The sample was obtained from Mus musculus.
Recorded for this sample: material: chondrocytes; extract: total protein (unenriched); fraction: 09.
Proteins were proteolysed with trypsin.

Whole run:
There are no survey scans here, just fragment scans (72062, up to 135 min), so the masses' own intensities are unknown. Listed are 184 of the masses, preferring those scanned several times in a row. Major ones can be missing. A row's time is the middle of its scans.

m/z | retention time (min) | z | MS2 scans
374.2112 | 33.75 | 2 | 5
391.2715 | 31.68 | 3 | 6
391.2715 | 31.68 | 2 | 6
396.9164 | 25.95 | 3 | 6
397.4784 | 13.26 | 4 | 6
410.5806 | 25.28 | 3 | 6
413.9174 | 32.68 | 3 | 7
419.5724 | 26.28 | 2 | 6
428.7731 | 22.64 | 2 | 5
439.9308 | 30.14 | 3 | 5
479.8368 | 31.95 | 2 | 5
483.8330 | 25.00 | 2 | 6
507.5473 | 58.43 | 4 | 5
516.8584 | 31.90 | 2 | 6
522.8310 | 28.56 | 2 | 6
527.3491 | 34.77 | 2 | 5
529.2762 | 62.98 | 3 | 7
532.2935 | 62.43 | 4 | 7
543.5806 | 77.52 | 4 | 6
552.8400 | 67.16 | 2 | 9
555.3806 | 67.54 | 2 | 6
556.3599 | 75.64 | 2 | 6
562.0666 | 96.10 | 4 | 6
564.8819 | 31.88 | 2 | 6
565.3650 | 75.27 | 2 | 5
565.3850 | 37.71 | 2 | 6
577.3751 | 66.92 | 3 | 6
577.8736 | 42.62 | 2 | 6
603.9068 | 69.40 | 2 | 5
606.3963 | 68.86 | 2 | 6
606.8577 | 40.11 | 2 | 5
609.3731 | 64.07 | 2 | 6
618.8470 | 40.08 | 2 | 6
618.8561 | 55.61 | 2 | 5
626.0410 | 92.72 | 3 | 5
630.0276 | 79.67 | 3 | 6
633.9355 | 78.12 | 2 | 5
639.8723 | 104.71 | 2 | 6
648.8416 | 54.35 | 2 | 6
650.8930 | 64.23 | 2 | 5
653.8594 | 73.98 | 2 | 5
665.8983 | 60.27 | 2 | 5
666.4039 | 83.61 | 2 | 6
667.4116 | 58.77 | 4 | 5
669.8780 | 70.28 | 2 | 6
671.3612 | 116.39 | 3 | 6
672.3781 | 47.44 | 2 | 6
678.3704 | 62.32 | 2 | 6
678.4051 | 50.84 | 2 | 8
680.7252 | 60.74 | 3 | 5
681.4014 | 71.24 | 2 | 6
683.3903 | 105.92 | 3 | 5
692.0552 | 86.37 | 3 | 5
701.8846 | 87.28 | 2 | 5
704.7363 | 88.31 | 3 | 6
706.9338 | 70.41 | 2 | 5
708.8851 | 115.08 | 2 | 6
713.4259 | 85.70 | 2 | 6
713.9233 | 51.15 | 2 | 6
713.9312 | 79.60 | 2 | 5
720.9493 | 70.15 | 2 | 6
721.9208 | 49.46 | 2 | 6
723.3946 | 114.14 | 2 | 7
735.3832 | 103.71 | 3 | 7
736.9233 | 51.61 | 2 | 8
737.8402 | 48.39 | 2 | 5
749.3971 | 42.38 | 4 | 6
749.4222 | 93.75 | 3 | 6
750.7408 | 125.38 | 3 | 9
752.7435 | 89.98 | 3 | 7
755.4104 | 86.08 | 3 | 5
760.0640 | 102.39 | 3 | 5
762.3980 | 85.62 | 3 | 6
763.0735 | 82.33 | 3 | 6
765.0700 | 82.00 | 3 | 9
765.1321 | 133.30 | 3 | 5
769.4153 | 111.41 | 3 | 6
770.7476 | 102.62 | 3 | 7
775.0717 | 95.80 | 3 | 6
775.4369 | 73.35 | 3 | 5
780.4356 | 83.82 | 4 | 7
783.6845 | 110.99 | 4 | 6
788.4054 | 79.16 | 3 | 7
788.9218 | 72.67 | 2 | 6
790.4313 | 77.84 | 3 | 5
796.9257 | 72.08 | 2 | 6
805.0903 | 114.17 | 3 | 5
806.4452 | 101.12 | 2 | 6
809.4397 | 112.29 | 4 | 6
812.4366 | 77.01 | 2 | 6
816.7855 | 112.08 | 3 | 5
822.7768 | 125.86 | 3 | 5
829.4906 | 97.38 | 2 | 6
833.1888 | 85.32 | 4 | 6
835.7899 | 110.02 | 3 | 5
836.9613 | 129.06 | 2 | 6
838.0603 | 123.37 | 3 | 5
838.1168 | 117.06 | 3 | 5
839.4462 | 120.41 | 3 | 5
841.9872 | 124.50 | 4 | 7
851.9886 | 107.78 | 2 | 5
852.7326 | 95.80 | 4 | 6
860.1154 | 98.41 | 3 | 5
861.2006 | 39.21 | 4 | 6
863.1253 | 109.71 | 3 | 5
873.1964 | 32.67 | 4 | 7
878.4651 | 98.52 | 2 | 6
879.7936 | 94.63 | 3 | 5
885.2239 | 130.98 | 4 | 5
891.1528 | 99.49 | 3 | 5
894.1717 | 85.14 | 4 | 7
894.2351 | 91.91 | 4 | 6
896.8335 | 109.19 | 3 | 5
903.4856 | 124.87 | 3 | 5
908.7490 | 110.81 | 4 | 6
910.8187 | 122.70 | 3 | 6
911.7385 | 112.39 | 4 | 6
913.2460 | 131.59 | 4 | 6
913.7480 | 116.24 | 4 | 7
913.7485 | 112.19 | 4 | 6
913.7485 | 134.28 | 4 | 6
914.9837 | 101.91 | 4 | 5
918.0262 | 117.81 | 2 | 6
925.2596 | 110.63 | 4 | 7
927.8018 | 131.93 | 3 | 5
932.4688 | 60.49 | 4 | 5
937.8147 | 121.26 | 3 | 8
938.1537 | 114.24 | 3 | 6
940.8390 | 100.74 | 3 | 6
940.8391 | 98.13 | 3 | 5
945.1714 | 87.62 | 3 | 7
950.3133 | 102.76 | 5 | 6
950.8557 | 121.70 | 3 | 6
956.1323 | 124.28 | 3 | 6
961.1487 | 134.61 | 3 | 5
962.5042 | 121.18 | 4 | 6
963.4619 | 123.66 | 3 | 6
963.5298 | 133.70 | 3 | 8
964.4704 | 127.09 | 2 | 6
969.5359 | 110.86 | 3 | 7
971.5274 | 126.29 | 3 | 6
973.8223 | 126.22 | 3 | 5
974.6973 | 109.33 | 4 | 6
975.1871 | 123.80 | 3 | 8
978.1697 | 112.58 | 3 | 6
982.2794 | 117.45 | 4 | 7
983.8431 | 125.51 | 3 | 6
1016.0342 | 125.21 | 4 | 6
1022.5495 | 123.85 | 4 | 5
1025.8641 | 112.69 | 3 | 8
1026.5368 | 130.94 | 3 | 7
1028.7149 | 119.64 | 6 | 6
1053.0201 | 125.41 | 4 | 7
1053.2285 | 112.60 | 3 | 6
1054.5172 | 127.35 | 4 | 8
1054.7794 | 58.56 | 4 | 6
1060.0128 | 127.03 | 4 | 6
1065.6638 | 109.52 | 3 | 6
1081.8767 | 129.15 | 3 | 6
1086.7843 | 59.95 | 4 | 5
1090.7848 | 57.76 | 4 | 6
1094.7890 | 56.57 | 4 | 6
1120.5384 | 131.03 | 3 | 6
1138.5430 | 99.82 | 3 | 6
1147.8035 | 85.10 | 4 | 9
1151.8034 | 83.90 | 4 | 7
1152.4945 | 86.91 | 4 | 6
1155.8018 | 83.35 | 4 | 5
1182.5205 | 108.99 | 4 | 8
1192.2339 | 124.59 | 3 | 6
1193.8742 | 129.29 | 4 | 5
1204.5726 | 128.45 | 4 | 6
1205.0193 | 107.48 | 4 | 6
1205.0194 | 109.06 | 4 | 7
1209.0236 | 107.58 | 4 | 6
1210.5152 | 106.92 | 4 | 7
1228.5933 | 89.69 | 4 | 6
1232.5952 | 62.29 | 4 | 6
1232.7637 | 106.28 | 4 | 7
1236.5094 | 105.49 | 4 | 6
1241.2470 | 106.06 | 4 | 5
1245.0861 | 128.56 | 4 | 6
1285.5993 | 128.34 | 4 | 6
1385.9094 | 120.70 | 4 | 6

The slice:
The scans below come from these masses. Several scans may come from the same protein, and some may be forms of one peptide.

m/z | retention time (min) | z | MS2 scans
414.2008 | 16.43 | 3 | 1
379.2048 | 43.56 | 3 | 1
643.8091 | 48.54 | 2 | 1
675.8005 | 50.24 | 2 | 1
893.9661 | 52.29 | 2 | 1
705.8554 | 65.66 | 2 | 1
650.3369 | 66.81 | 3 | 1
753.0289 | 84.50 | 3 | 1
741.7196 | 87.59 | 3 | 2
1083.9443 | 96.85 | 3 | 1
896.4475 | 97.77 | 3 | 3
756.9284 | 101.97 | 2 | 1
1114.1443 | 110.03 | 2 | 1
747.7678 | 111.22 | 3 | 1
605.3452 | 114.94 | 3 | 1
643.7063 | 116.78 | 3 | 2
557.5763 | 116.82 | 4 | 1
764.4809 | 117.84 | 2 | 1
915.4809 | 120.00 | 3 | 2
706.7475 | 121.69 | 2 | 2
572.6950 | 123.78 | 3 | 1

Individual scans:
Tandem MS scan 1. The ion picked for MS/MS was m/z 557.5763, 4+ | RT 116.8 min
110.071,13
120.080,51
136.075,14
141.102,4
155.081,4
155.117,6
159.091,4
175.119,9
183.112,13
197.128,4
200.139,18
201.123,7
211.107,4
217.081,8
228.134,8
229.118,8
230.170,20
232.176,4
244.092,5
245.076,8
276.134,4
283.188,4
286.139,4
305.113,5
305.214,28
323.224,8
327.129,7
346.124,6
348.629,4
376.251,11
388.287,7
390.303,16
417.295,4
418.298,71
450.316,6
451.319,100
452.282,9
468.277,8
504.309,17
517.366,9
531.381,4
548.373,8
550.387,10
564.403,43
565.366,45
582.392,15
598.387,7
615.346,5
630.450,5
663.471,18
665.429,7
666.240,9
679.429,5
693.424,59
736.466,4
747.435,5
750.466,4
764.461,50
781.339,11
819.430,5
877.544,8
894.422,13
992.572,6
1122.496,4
Peak labels: 451.319 y1+, 418.298 b1+, 693.424 b3+, 120.080 immonium F, 764.461 b4+, 565.366 b2+, 564.403 y2+, 305.214 tag ion, 663.471 y3+, 390.303 a1+, 217.081 int TD, 877.544 b5+, 229.118 int LN[Deamidated], 245.076 int DE, 665.429 a3+, 201.123 int LN[Deamidated]-CO, 992.572 b6+, 346.124 int TDE, 244.092 int N[Deamidated]GA, 747.435 b4-NH3+, 276.134 int FQ, 286.139 int LN[Deamidated]G, 736.466 a4+
Match: [TMTpro]-IFQALN[Deamidated]GATDEVVLK[TMTpro]
Est. probability: 0.98
Protein: Procollagen-lysine,2-oxoglutarate 5-dioxygenase 2 (Plod2, Q9R0B9)

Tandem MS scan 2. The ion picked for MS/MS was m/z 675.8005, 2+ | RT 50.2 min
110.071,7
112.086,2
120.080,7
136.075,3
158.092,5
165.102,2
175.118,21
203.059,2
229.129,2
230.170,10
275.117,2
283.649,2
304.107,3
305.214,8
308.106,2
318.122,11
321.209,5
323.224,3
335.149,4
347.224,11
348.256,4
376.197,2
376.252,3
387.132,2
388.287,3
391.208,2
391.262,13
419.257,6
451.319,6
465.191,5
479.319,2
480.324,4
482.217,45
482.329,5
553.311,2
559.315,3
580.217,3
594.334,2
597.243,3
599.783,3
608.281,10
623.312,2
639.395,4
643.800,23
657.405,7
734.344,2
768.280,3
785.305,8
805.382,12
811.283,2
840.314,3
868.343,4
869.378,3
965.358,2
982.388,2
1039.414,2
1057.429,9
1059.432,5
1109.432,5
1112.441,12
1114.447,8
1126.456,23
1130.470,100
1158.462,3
Peak labels: 482.217 y3+, 643.800 precursor-CH4SO++, 175.118 y1+, 391.262 a1+, 805.382 b5-CH4SO+, 318.122 y2-NH3+, 785.305 y6+, 305.214 tag ion, 120.080 immonium F, 419.257 b1+, 465.191 y3-NH3+, 158.092 y1-NH3+, 868.343 y7-CH4SO+, 335.149 y2+, 1158.462 b7-H2O+, 580.217 y4-NH3+, 768.280 y6-NH3+, 869.378 b5+, 597.243 y4+, 559.315 b3-CH4SO+, 112.086 immonium R-NH3, 623.312 b3+
Match: [TMTpro]-NM[Oxidation]GMDFC[Carbamidomethyl]R
Est. probability: 0.99
Protein: Procollagen-lysine,2-oxoglutarate 5-dioxygenase 2 (Plod2, Q9R0B9)

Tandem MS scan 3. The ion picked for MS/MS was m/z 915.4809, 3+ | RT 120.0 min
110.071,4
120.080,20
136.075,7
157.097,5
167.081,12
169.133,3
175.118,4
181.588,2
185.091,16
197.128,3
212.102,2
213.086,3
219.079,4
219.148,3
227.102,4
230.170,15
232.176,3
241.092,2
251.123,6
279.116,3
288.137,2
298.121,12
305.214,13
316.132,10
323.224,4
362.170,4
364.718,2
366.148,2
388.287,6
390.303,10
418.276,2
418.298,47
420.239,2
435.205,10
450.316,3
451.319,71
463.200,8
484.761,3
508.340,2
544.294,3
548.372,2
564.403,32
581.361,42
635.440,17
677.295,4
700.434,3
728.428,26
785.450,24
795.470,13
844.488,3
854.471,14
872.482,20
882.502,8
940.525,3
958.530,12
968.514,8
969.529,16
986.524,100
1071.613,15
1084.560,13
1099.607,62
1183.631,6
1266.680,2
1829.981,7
Peak labels: 986.524 b6+, 451.319 y1+, 1099.607 b7+, 418.298 b1+, 581.361 b2+, 564.403 y2+, 728.428 b3+, 785.450 b4+, 872.482 b5+, 120.080 immonium F, 635.440 y3+, 969.529 y6+, 185.091 int PS, 1071.613 a7+, 854.471 b5-H2O+, 305.214 tag ion, 795.470 y4+, 1084.560 y7+, 958.530 a6+, 298.121 int PSM-H2O, 167.081 int PS-H2O, 316.132 int PSM, 390.303 a1+, 463.200 int PSMF, 968.514 b6-H2O+, 882.502 y5+, 136.075 immonium Y, 251.123 int MF-CO, 1183.631 y8+, 157.097 int PS-CO, 677.295 int PSMFVD, 362.170 int FVD, 219.079 int SM, 700.434 a3+, 844.488 a5+, 279.116 int MF, 366.148 int SMF
Match: [TMTpro]-IYFGSNIPSMFVDSSC[Carbamidomethyl]ALK[TMTpro]
Est. probability: 0.99
Protein: Erlin-1 (Erlin1, Q91X78)

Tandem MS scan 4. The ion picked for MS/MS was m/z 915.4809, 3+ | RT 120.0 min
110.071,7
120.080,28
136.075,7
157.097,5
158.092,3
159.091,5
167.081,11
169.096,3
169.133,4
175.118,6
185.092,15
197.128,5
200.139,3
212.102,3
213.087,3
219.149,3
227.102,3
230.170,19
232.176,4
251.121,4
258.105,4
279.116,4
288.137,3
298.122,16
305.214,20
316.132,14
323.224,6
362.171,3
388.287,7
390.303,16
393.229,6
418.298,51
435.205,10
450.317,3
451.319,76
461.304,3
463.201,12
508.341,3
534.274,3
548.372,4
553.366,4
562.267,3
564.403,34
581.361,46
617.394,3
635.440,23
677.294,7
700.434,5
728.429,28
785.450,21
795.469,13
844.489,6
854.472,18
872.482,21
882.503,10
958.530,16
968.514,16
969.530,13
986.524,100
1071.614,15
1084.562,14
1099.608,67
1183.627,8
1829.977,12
Same precursor as scan 3 and at about the same time. Recurring here: scan 3's y1+, y2+, y3+, y4+, y5+, y6+, y7+ and y8+.
Peak labels: 986.524 b6+, 451.319 y1+, 1099.608 b7+, 418.298 b1+, 581.361 b2+, 564.403 y2+, 728.429 b3+, 120.080 immonium F, 635.440 y3+, 785.450 b4+, 872.482 b5+, 305.214 tag ion, 854.472 b5-H2O+, 390.303 a1+, 298.122 int PSM-H2O, 958.530 a6+, 968.514 b6-H2O+, 185.092 int PS, 1071.614 a7+, 1084.562 y7+, 316.132 int PSM, 969.530 y6+, 795.469 y4+, 463.201 int PSMF, 167.081 int PS-H2O, 882.503 y5+, 1183.627 y8+, 677.294 int PSMFVD, 136.075 immonium Y, 844.489 a5+, 157.097 int PS-CO, 700.434 a3+, 279.116 int MF, 251.121 int MF-CO, 553.366 a2+, 362.171 int FVD, 562.267 int PSMFV, 534.274 y7-NH3++
Match: [TMTpro]-IYFGSNIPSMFVDSSC[Carbamidomethyl]ALK[TMTpro]
Est. probability: 0.99
Protein: Erlin-1 (Erlin1, Q91X78)

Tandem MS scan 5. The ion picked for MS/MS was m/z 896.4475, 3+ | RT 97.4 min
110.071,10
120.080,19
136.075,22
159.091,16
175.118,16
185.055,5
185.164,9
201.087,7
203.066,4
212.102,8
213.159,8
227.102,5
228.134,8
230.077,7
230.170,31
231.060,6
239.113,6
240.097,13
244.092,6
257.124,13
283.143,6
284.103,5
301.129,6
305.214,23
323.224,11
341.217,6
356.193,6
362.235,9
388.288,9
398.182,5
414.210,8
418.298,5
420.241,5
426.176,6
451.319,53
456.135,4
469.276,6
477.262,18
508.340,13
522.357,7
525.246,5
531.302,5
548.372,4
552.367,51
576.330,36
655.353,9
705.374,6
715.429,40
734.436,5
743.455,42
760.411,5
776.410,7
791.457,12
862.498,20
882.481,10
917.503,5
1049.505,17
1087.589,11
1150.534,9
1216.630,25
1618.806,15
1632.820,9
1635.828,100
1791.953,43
Peak labels: 451.319 y1+, 552.367 y2+, 715.429 y3+, 305.214 tag ion, 136.075 immonium Y, 862.498 y4+, 120.080 immonium F, 159.091 immonium W, 882.481 b7+, 655.353 b5+, 185.164 a2+, 414.210 int WNL, 213.159 b2+, 356.193 int VQQ, 341.217 b3+, 469.276 b4+
Match: LVQQWNLQDNDDDQLFYTK[TMTpro]
Est. probability: 0.99
Protein: Procollagen-lysine,2-oxoglutarate 5-dioxygenase 2 (Plod2, Q9R0B9)

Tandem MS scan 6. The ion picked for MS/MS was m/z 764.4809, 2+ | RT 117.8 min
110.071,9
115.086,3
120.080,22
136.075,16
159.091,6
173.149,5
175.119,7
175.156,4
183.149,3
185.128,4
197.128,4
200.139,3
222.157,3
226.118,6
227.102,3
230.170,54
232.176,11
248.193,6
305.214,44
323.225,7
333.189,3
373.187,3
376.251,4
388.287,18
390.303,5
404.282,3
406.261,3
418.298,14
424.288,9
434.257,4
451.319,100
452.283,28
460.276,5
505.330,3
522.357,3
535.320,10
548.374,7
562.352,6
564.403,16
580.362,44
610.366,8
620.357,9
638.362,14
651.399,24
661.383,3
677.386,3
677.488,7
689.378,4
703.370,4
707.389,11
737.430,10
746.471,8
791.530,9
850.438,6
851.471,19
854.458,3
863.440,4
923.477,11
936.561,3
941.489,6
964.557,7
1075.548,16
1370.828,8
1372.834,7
Peak labels: 451.319 y1+, 305.214 tag ion, 452.283 b1+, 120.080 immonium F, 851.471 b4+, 564.403 y2+, 638.362 b2+, 737.430 b3+, 620.357 b2-H2O+, 424.288 a1+, 791.530 y4+, 610.366 a2+, 964.557 b5+, 677.488 y3+, 159.091 immonium W, 936.561 a5+
Match: [TMTpro]-FWVNILK[TMTpro]
Est. probability: 0.99
Protein: Plexin-B2 (Plxnb2, B2RXS4) (or a close relative)

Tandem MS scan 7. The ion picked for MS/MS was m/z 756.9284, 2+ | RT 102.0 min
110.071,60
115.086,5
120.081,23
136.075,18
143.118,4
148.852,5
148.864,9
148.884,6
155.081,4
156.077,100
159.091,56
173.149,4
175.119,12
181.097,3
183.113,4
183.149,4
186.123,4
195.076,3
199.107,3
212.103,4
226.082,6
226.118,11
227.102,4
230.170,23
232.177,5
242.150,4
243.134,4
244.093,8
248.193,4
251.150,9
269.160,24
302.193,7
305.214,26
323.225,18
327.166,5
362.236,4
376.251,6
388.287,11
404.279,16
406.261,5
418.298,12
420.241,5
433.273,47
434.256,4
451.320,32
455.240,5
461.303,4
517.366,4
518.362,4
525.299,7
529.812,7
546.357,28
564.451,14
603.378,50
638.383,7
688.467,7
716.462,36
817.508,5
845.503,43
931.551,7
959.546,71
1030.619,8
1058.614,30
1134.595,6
Peak labels: 156.077 y1+, 959.546 b6+, 110.071 immonium H, 159.091 immonium W, 603.378 b3+, 433.273 b1+, 845.503 b5+, 716.462 b4+, 1058.614 b7+, 546.357 b2+, 305.214 tag ion, 269.160 y2+, 251.150 y2-H2O+, 244.093 int EN, 1030.619 a7+, 688.467 a4+, 931.551 a6+, 226.082 int EN-H2O, 817.508 a5+, 455.240 y3+, 518.362 a2+, 243.134 int LE
Match: [TMTpro]-QIGLENVWLH
Est. probability: 0.99
Protein: Procollagen-lysine,2-oxoglutarate 5-dioxygenase 2 (Plod2, Q9R0B9)

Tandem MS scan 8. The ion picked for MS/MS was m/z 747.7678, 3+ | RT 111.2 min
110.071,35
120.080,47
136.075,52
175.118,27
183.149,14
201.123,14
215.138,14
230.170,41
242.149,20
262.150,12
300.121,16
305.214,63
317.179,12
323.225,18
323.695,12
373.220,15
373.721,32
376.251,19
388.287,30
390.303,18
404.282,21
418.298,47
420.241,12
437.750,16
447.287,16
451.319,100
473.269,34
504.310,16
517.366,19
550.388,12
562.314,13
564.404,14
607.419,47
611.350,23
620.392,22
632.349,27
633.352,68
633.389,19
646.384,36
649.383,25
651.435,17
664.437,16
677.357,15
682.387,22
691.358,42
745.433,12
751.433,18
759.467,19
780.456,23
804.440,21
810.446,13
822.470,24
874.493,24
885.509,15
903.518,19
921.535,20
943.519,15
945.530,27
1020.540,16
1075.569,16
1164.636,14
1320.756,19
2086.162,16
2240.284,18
Peak labels: 305.214 tag ion, 607.419 y2+, 120.080 immonium F, 418.298 b1+, 175.118 y1+, 921.535 b6+, 517.366 b2+, 1320.756 y8+, 903.518 b6-H2O+, 390.303 a1+, 1020.540 y5-NH3+, 664.437 b3+
Match: [TMTpro]-IVFAADGLLW[Dioxidation]PDK[TMTpro]R
Est. probability: 0.40
Protein: Procollagen-lysine,2-oxoglutarate 5-dioxygenase 2 (Plod2, Q9R0B9), if the peptide is right

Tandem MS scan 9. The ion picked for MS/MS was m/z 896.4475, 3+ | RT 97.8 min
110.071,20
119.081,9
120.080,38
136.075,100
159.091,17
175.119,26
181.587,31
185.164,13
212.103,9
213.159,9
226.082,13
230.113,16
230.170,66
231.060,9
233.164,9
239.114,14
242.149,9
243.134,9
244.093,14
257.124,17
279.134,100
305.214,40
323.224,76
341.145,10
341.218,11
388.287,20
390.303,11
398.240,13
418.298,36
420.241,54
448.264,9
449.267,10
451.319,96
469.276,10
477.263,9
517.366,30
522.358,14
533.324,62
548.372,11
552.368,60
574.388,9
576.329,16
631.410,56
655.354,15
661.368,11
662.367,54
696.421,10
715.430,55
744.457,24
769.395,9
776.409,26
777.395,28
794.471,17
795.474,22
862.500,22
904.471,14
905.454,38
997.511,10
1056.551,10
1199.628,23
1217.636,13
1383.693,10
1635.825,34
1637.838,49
Same precursor as scan 5 and at about the same time. Shared peaks include that scan's b2+, b3+, b4+, b5+, y1+, y2+, y3+ and y4+.
Peak labels: 136.075 immonium Y, 451.319 y1+, 552.368 y2+, 715.430 y3+, 305.214 tag ion, 120.080 immonium F, 862.500 y4+, 159.091 immonium W, 655.354 b5+, 185.164 a2+, 341.218 b3+, 469.276 b4+, 769.395 b6+, 213.159 b2+
Match: LVQQWNLQDNDDDQLFYTK[TMTpro]
Est. probability: 0.99
Protein: Procollagen-lysine,2-oxoglutarate 5-dioxygenase 2 (Plod2, Q9R0B9)

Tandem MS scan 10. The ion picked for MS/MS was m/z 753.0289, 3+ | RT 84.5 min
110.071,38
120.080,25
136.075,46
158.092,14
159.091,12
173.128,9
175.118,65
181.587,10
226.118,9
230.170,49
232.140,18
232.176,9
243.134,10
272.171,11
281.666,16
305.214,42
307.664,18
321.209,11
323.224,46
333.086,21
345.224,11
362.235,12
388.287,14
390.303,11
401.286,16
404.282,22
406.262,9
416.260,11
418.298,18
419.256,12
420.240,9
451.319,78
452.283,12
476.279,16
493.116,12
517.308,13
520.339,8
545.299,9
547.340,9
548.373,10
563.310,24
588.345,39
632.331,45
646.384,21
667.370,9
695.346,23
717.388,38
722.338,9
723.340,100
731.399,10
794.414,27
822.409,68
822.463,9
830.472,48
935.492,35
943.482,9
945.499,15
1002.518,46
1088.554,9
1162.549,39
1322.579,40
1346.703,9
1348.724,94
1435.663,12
Peak labels: 723.340 b5+, 822.409 b6+, 175.118 y1+, 830.472 y8+, 1002.518 y10+, 305.214 tag ion, 1322.579 y12+, 588.345 y6+, 1162.549 y11+, 717.388 y7+, 935.492 b7+, 794.414 a6+, 563.310 b4+, 695.346 a5+, 333.086 int C[Carbamidomethyl]GD, 232.140 y2+, 476.279 b3+, 945.499 y9+, 158.092 y1-NH3+, 517.308 y5+, 1435.663 y13+, 493.116 int C[Carbamidomethyl]C[Carbamidomethyl]GD, 362.235 b1+, 419.256 b2+, 416.260 y4+, 345.224 y3+, 243.134 int LE, 545.299 b4-H2O+
Match: [TMTpro]-GGGSC[Carbamidomethyl]VLC[Carbamidomethyl]C[Carbamidomethyl]GDLEATALGR
Est. probability: 0.99
Protein: E3 ubiquitin-protein ligase ZNF598 (Znf598, Q80YR4)

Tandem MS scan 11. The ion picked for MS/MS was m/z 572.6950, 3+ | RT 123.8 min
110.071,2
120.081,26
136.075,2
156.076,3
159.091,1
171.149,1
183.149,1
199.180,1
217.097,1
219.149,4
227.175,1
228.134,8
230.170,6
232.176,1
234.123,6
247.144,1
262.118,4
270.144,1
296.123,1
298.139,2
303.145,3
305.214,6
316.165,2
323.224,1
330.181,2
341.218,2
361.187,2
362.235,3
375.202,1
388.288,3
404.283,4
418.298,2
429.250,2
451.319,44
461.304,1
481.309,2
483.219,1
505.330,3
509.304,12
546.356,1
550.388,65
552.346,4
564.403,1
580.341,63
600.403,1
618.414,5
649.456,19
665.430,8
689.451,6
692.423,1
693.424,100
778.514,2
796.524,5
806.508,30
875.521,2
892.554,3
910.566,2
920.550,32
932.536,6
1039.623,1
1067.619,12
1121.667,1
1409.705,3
Peak labels: 693.424 b4+, 550.388 y2+, 580.341 b3+, 451.319 y1+, 920.550 b6+, 806.508 b5+, 120.081 immonium F, 649.456 y3+, 1067.619 b7+, 509.304 b2+, 228.134 int LN, 665.430 a4+, 305.214 tag ion, 234.123 int NF-CO, 796.524 y4+, 552.346 a3+, 219.149 int FV-CO, 262.118 int NF, 362.235 b1+, 892.554 a6+, 910.566 y5+, 778.514 y4-H2O+, 481.309 a2+, 361.187 int NFV, 341.218 int LLN, 375.202 int LNF, 227.175 int LL, 199.180 int LL-CO, 1039.623 a7+, 247.144 int FV
Match: [TMTpro]-GFALLNFVVK[TMTpro]
Est. probability: 0.99
Protein: Procollagen-lysine,2-oxoglutarate 5-dioxygenase 2 (Plod2, Q9R0B9)

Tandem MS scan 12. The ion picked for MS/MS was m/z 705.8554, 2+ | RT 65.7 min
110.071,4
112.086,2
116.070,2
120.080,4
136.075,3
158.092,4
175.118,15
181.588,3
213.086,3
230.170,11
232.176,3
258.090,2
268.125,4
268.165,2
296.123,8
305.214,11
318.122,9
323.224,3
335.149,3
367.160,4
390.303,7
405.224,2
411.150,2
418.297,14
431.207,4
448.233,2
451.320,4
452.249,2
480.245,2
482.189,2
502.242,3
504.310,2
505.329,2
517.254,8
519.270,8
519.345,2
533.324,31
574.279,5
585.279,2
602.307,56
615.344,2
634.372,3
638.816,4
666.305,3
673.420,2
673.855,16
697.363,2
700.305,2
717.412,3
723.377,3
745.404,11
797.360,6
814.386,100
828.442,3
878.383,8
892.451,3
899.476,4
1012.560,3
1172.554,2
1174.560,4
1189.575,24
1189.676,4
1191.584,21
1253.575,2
Peak labels: 814.386 y7-CH4SO+, 602.307 y5-CH4SO+, 533.324 b2+, 673.855 precursor-CH4SO++, 175.118 y1+, 418.297 b1+, 305.214 tag ion, 745.404 b4+, 318.122 y2-NH3+, 519.270 y4+, 878.383 y7+, 390.303 a1+, 899.476 b6-CH4SO+, 158.092 y1-NH3+, 431.207 y3-NH3+, 335.149 y2+, 717.412 a4+, 666.305 y5+, 828.442 b5-CH4SO+, 1012.560 b7-CH4SO+, 502.242 y4-NH3+, 448.233 y3+, 112.086 immonium R-NH3, 505.329 a2+
Match: [TMTpro]-LDPDM[Oxidation]ALC[Carbamidomethyl]R
Est. probability: 0.99
Protein: Procollagen-lysine,2-oxoglutarate 5-dioxygenase 2 (Plod2, Q9R0B9)

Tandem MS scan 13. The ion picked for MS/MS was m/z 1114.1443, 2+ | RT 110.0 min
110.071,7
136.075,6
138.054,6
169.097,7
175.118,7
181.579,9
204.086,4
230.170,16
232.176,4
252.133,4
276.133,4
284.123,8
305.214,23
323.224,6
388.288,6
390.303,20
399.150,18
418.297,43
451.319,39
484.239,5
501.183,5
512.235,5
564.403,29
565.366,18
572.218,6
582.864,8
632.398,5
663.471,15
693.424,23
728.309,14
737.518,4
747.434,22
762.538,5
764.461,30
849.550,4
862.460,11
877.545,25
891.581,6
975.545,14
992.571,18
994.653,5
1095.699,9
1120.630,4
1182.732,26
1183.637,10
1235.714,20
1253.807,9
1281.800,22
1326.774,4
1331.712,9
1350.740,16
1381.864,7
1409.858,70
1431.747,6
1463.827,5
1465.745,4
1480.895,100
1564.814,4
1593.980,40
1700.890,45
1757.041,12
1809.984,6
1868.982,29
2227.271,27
The same neutral mass as scan 1, in a different charge state, but 7 min earlier. Shared peaks include scan 1's b2+, b3+, b4+, b5+, b6+, y1+, y2+ and y3+.
Peak labels: 418.297 b1+, 451.319 y1+, 764.461 b4+, 564.403 y2+, 2227.271 precursor+, 877.545 b5+, 693.424 b3+, 305.214 tag ion, 747.434 b4-NH3+, 1235.714 y9+, 390.303 a1+, 565.366 b2+, 992.571 b6+, 1350.740 y10+, 663.471 y3+, 975.545 b6-NH3+, 891.581 y5+, 1809.984 y14+, 1463.827 y11+, 762.538 y4+, 849.550 a5+, 1465.745 b11+, 1564.814 b12+, 1120.630 b8+
Match: [TMTpro]-IFQALN[Deamidated]GATDEVVLK[TMTpro]
Est. probability: 0.99
Protein: Procollagen-lysine,2-oxoglutarate 5-dioxygenase 2 (Plod2, Q9R0B9)

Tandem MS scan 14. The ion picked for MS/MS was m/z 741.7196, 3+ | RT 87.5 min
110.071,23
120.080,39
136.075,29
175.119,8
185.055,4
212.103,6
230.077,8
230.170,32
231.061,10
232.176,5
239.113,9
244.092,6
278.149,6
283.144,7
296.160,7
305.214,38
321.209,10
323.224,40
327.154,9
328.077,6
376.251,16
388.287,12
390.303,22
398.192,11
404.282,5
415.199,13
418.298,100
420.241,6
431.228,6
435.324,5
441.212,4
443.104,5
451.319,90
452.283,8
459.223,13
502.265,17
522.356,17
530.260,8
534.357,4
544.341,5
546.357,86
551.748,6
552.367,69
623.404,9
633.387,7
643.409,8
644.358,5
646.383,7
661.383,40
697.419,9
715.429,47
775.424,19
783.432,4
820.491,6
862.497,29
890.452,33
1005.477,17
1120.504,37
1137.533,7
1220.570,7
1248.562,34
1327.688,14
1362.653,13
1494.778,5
Relative to scan 5, the neutral mass is about 464.18 Da lighter. Recurring here: that scan's y1+, y2+, y3+ and y4+. Moved by the same mass: scan 5's b7+ to 418.298 (b1+ here).
Peak labels: 418.298 b1+, 451.319 y1+, 546.357 b2+, 552.367 y2+, 715.429 y3+, 661.383 b3+, 120.080 immonium F, 305.214 tag ion, 1120.504 b7+, 1248.562 b8+, 890.452 b5+, 862.497 y4+, 136.075 immonium Y, 390.303 a1+, 775.424 b4+, 1005.477 b6+, 231.061 int DD, 697.419 y3-H2O+, 230.077 int DN, 1220.570 a8+, 633.387 a3+, 244.092 int QD, 644.358 b3-NH3+, 534.357 y2-H2O+
Match: [TMTpro]-LQDNDDDQLFYTK[TMTpro]
Est. probability: 0.99
Protein: Procollagen-lysine,2-oxoglutarate 5-dioxygenase 2 (Plod2, Q9R0B9)

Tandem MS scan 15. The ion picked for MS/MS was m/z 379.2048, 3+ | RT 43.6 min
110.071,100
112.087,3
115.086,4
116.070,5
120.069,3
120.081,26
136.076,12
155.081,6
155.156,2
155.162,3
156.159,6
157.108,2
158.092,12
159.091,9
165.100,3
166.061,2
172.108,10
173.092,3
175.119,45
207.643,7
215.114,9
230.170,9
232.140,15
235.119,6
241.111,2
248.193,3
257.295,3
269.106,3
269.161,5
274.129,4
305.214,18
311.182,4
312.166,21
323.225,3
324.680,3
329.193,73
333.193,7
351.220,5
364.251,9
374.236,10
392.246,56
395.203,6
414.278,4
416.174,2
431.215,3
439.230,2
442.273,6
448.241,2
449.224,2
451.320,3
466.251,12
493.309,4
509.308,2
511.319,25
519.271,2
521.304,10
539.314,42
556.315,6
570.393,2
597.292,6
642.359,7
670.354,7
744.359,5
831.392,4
Peak labels: 110.071 immonium H, 329.193 y3+, 392.246 b1+, 175.119 y1+, 539.314 b2+, 120.081 immonium F, 511.319 a2+, 312.166 y3-NH3+, 305.214 tag ion, 232.140 y2+, 158.092 y1-NH3+, 466.251 y4+, 521.304 b2-H2O+, 215.114 y2-NH3+, 364.251 a1+, 670.354 b3+, 642.359 a3+, 235.119 int HP, 597.292 y5+, 395.203 b4-H2O++, 155.081 int PG, 744.359 y6+, 311.182 y3-H2O+, 269.106 int MH, 165.100 y3++, 112.087 immonium R-NH3, 416.174 int FMH, 448.241 y4-H2O+, 157.108 y1-H2O+, 241.111 int MH-CO, 449.224 y4-NH3+
Match: [TMTpro]-SFMHPGR
Est. probability: 0.99
Protein: Procollagen-lysine,2-oxoglutarate 5-dioxygenase 2 (Plod2, Q9R0B9)

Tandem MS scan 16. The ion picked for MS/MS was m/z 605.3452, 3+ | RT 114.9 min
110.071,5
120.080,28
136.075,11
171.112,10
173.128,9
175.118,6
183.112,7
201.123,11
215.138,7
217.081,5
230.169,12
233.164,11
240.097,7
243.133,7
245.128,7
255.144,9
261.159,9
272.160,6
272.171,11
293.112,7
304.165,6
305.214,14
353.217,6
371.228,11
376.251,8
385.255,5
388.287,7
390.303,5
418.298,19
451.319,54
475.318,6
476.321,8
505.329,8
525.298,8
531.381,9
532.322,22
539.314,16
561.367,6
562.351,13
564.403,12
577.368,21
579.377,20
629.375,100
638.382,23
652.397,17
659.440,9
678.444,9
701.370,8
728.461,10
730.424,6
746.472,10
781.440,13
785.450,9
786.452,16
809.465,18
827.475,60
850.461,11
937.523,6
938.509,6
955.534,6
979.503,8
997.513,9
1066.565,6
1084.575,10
Peak labels: 629.375 y5+, 827.475 y7+, 120.080 immonium F, 532.322 y4+, 809.465 y7-H2O+, 272.171 y2+, 233.164 int FI-CO, 371.228 b4+, 201.123 b2+, 171.112 int LG, 1084.575 y9+, 261.159 int FI, 173.128 a2+, 255.144 y2-NH3+, 245.128 int PF, 183.112 b2-H2O+, 215.138 int TL, 243.133 int IE, 304.165 int GVF, 730.424 y6+, 175.118 y1+, 955.534 y8+, 272.160 int TLG, 353.217 b4-H2O+, 937.523 y8-H2O+, 1066.565 y9-H2O+, 938.509 y8-NH3+, 385.255 y3+
Match: VTLGVFIEQPTPFLPR
Est. probability: 0.99
Protein: Procollagen-lysine,2-oxoglutarate 5-dioxygenase 2 (Plod2, Q9R0B9)

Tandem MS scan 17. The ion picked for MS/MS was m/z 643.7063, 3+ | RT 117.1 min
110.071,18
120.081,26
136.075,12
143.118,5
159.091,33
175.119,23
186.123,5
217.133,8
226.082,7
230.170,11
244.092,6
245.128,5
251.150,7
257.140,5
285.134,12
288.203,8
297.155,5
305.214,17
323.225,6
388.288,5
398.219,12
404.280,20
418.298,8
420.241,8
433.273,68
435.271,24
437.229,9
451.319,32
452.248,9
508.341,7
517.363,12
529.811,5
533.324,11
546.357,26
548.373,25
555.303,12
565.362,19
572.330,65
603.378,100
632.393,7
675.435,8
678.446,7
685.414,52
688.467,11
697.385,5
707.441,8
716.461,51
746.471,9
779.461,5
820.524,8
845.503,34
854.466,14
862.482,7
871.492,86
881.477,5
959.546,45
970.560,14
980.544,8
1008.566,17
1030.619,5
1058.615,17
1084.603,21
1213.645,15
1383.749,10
Against scan 7, the neutral mass is about 416.25 Da heavier. Recurring here: that scan's b1+, b2+, b3+, b4+, b5+, b6+ and b7+. Shifted by that mass: scan 7's y1+ to 572.330 (y4+ here), y2+ to 685.414 (y5+ here), y3+ to 871.492 (y6+ here).
Peak labels: 603.378 b3+, 871.492 y6+, 433.273 b1+, 572.330 y4+, 685.414 y5+, 716.461 b4+, 959.546 b6+, 845.503 b5+, 159.091 immonium W, 546.357 b2+, 120.081 immonium F, 435.271 y3+, 175.119 y1+, 1084.603 y8+, 110.071 immonium H, 305.214 tag ion, 1058.615 b7+, 1213.645 y9+, 970.560 y7+, 854.466 y6-NH3+, 555.303 y4-NH3+, 285.134 int HF, 398.219 int LHF, 688.467 a4+, 1383.749 y11+, 437.229 int WLH, 288.203 y2+, 251.150 int LH, 226.082 int EN-H2O, 244.092 int EN, 1030.619 a7+, 257.140 int HF-CO
Match: [TMTpro]-QIGLENVWLHFIR
Est. probability: 0.99
Protein: Procollagen-lysine,2-oxoglutarate 5-dioxygenase 2 (Plod2, Q9R0B9)

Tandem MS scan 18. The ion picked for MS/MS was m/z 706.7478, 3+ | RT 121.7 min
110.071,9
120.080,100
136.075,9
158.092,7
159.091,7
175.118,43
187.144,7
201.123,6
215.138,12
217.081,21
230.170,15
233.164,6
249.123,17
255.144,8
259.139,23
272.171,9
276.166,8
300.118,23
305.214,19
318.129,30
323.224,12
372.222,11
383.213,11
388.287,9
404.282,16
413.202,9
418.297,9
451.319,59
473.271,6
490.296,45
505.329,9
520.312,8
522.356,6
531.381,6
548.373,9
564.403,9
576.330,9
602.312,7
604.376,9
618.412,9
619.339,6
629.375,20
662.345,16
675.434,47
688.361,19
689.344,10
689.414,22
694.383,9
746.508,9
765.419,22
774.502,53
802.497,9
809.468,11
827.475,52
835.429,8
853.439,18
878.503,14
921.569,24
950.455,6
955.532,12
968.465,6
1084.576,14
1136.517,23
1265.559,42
Relative to scan 16, this peptide measures about 304.21 Da heavier. Shared peaks include that scan's y1+, y2+, y5+, y7+, y8+ and y9+. Shifted by that mass: that scan's b2+ to 505.329, b4+ to 675.434.
Peak labels: 120.080 immonium F, 774.502 b5+, 827.475 y7+, 675.434 b4+, 175.118 y1+, 921.569 b6+, 629.375 y5+, 305.214 tag ion, 404.282 b1+, 1084.576 y9+, 955.532 y8+, 809.468 y7-H2O+, 272.171 y2+, 746.508 a5+, 505.329 b2+, 618.412 b3+, 255.144 y2-NH3+, 158.092 y1-NH3+
Match: [TMTpro]-VTLGVFIEQPTPFLPR
Est. probability: 0.99
Protein: Procollagen-lysine,2-oxoglutarate 5-dioxygenase 2 (Plod2, Q9R0B9)

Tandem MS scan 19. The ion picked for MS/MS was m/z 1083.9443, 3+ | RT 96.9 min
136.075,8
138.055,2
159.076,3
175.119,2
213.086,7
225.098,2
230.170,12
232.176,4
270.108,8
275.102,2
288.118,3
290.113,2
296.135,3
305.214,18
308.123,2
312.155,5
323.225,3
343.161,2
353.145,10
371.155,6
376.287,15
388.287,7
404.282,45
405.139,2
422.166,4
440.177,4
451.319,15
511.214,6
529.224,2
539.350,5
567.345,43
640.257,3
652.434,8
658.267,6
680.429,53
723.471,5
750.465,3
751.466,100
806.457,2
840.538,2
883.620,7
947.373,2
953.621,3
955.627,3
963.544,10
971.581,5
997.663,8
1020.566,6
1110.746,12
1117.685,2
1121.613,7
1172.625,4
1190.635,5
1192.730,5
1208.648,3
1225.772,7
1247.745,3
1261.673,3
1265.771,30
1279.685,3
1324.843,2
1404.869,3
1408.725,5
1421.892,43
Peak labels: 751.466 b4+, 680.429 b3+, 404.282 b1+, 1421.892 y7+, 567.345 b2+, 305.214 tag ion, 376.287 a1+, 451.319 y1+, 1110.746 y4+, 963.544 b6+, 136.075 immonium Y, 270.108 int PDG, 997.663 y3+, 652.434 a3+, 883.620 y2+, 1121.613 b8+, 1225.772 y5+, 213.086 int PD, 371.155 int PDGT, 1020.566 b7+, 723.471 a4+, 539.350 a2+, 1190.635 b9-H2O+, 312.155 int PVD, 971.581 int PVDINK[TMTpro], 1408.725 b11+, 1279.685 b10+, 288.118 int SAE, 1208.648 b9+, 159.076 int GT, 1404.869 y7-NH3+, 1261.673 b10-H2O+, 343.161 int DIN, 290.113 int YGS-H2O, 529.224 int PDGTSA, 308.123 int YGS, 1324.843 y6+
Match: [TMTpro]-VYLAPDGTSAEYGSIPVDINK[TMTpro]K[TMTpro]
Est. probability: 0.99
Protein: Plexin-B2 (Plxnb2, B2RXS4)

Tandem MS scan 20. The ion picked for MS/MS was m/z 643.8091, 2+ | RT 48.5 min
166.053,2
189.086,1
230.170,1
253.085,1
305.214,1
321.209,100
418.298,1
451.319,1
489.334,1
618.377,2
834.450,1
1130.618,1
Peak labels: 166.053 y1+, 618.377 b3+, 253.085 y2+, 834.450 b5+, 418.298 b1+, 305.214 tag ion, 189.086 y2-CH4SO+, 489.334 b2+
Match: [TMTpro]-LAESEEASM[Oxidation]
Est. probability: 0.90
Protein: 26S proteasome non-ATPase regulatory subunit 10 (Psmd10, Q9Z2X2)

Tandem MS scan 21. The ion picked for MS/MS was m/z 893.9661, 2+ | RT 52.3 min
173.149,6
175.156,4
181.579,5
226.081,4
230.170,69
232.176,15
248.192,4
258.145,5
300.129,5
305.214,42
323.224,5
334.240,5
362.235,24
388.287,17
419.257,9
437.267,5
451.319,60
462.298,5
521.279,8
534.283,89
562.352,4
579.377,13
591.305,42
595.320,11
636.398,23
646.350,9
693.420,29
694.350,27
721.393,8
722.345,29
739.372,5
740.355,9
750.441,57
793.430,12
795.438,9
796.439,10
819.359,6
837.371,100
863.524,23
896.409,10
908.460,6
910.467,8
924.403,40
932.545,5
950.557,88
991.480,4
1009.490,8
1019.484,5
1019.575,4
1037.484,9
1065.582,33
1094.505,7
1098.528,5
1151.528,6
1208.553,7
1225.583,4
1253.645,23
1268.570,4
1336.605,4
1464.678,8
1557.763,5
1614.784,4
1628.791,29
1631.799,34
Peak labels: 837.371 b6+, 534.283 b3+, 950.557 y7+, 451.319 y1+, 750.441 y5+, 591.305 b4+, 305.214 tag ion, 924.403 b7+, 1065.582 y8+, 693.420 y4+, 722.345 b5+, 694.350 a5+, 362.235 b1+, 1253.645 y10+, 863.524 y6+, 636.398 y3+, 579.377 y2+, 896.409 a7+, 1037.484 b8+, 419.257 b2+, 1009.490 a8+, 1094.505 b9+, 1208.553 b11+, 1151.528 b10+, 819.359 b6-H2O+, 1019.484 b8-H2O+, 300.129 int GGGQ, 258.145 int SIG, 334.240 a1+, 932.545 y7-H2O+, 562.352 y2-NH3+, 1336.605 b12+
Match: [TMTpro]-GGDGMN[Deamidated]SIGGGQK[TMTpro]
Est. probability: 0.99
Protein: Procollagen-lysine,2-oxoglutarate 5-dioxygenase 2 (Plod2, Q9R0B9)

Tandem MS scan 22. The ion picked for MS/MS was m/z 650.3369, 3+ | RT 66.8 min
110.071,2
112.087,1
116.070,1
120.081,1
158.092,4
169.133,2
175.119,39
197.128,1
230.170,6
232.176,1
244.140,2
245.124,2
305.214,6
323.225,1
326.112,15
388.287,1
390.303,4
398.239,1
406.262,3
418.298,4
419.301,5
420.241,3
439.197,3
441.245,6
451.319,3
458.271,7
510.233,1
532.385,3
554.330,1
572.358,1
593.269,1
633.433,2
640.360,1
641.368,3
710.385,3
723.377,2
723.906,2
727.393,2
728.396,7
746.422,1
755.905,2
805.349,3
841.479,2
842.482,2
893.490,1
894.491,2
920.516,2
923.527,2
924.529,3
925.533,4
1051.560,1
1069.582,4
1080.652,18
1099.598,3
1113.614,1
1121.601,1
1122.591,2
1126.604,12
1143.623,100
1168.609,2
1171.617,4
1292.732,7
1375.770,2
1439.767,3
Peak labels: 175.119 y1+, 1080.652 b4+, 326.112 y2+, 1292.732 b6+, 305.214 tag ion, 158.092 y1-NH3+, 805.349 y7-CH4SO+, 439.197 y3+, 420.241 b1+, 1439.767 b7+, 1375.770 b7-CH4SO+, 755.905 b8++, 510.233 y4+, 593.269 y5-CH4SO+, 112.087 immonium R-NH3
Match: [TMTpro]-DK[TMTpro]LDPDM[Oxidation]ALC[Trioxidation]R
Est. probability: 0.90
Protein: Procollagen-lysine,2-oxoglutarate 5-dioxygenase 2 (Plod2, Q9R0B9)

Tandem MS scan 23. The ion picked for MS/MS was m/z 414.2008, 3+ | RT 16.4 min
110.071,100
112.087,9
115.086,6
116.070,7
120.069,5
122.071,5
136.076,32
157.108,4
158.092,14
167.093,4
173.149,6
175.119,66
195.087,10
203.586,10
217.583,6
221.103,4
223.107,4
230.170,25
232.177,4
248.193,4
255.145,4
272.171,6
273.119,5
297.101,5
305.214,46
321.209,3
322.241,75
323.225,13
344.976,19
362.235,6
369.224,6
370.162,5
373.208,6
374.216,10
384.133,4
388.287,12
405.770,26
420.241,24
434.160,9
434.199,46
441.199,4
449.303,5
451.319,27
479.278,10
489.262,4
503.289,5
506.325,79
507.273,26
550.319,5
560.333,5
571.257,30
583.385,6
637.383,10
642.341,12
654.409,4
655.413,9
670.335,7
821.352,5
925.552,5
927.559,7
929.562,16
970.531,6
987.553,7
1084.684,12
Peak labels: 110.071 immonium H, 175.119 y1+, 305.214 tag ion, 434.199 y4+, 136.076 immonium Y, 571.257 y5+, 507.273 b2+, 420.241 b1+, 158.092 y1-NH3+, 642.341 a3+, 479.278 a2+, 112.087 immonium R-NH3, 670.335 b3+, 273.119 y2-NH3+, 821.352 y7+, 157.108 y1-H2O+, 489.262 b2-H2O+
Match: [TMTpro]-DSYHGSDR
Est. probability: 0.80
Protein: RNA-binding motif protein, X-linked 2 (Rbmx2, Q8R0F5), if the peptide is right

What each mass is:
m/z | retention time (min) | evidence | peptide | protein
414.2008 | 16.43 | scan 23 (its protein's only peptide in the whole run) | [TMTpro]-DSYHGSDR (uncertain) | Rbmx2, if the peptide is right (rests on one peptide)
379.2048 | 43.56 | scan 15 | [TMTpro]-SFMHPGR | Plod2
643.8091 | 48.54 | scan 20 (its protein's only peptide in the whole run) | [TMTpro]-LAESEEASM[Oxidation] | Psmd10 (rests on one peptide)
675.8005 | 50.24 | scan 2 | [TMTpro]-NM[Oxidation]GMDFC[Carbamidomethyl]R | Plod2
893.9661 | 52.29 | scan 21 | [TMTpro]-GGDGMN[Deamidated]SIGGGQK[TMTpro] | Plod2
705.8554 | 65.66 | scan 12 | [TMTpro]-LDPDM[Oxidation]ALC[Carbamidomethyl]R | Plod2
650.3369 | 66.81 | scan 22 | [TMTpro]-DK[TMTpro]LDPDM[Oxidation]ALC[Trioxidation]R | Plod2
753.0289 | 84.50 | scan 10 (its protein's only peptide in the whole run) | [TMTpro]-GGGSC[Carbamidomethyl]VLC[Carbamidomethyl]C[Carbamidomethyl]GDLEATALGR | Znf598 (rests on one peptide)
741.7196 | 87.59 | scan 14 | [TMTpro]-LQDNDDDQLFYTK[TMTpro] | Plod2
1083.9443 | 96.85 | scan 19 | [TMTpro]-VYLAPDGTSAEYGSIPVDINK[TMTpro]K[TMTpro] | Plxnb2
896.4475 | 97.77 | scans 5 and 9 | LVQQWNLQDNDDDQLFYTK[TMTpro] | Plod2
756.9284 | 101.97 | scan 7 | [TMTpro]-QIGLENVWLH | Plod2
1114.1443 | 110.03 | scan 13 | [TMTpro]-IFQALN[Deamidated]GATDEVVLK[TMTpro] | Plod2
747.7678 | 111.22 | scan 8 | [TMTpro]-IVFAADGLLW[Dioxidation]PDK[TMTpro]R (only a guess) | Plod2, if the peptide is right
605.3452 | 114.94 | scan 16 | VTLGVFIEQPTPFLPR | Plod2
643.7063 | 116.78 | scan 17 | [TMTpro]-QIGLENVWLHFIR | Plod2
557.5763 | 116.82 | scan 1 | [TMTpro]-IFQALN[Deamidated]GATDEVVLK[TMTpro] | Plod2
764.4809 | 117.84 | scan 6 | [TMTpro]-FWVNILK[TMTpro] | Plxnb2 (or a close relative)
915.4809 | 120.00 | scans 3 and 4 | [TMTpro]-IYFGSNIPSMFVDSSC[Carbamidomethyl]ALK[TMTpro] | Erlin1
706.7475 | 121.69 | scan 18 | [TMTpro]-VTLGVFIEQPTPFLPR | Plod2
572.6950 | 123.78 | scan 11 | [TMTpro]-GFALLNFVVK[TMTpro] | Plod2

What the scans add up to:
- Scans 1, 2, 5, 7, 9, 11, 12, 13, 14, 15, 16, 17, 18, 21 and 22: 12 peptides of Procollagen-lysine,2-oxoglutarate 5-dioxygenase 2 (Plod2, Q9R0B9). These scans cover residues 77-89, 179-197, 218-232, 298-313, 373-380, 485-495, 615-627, 645-654 and 707-713 of its 737 residues. Scan 8 may belong here too.
- Scans 6 and 19: 2 peptides of Plexin-B2 (Plxnb2, B2RXS4). These scans cover residues 420-441 and 1692-1698 of its 1842 residues. 1 of the peptides could also come from a close relative.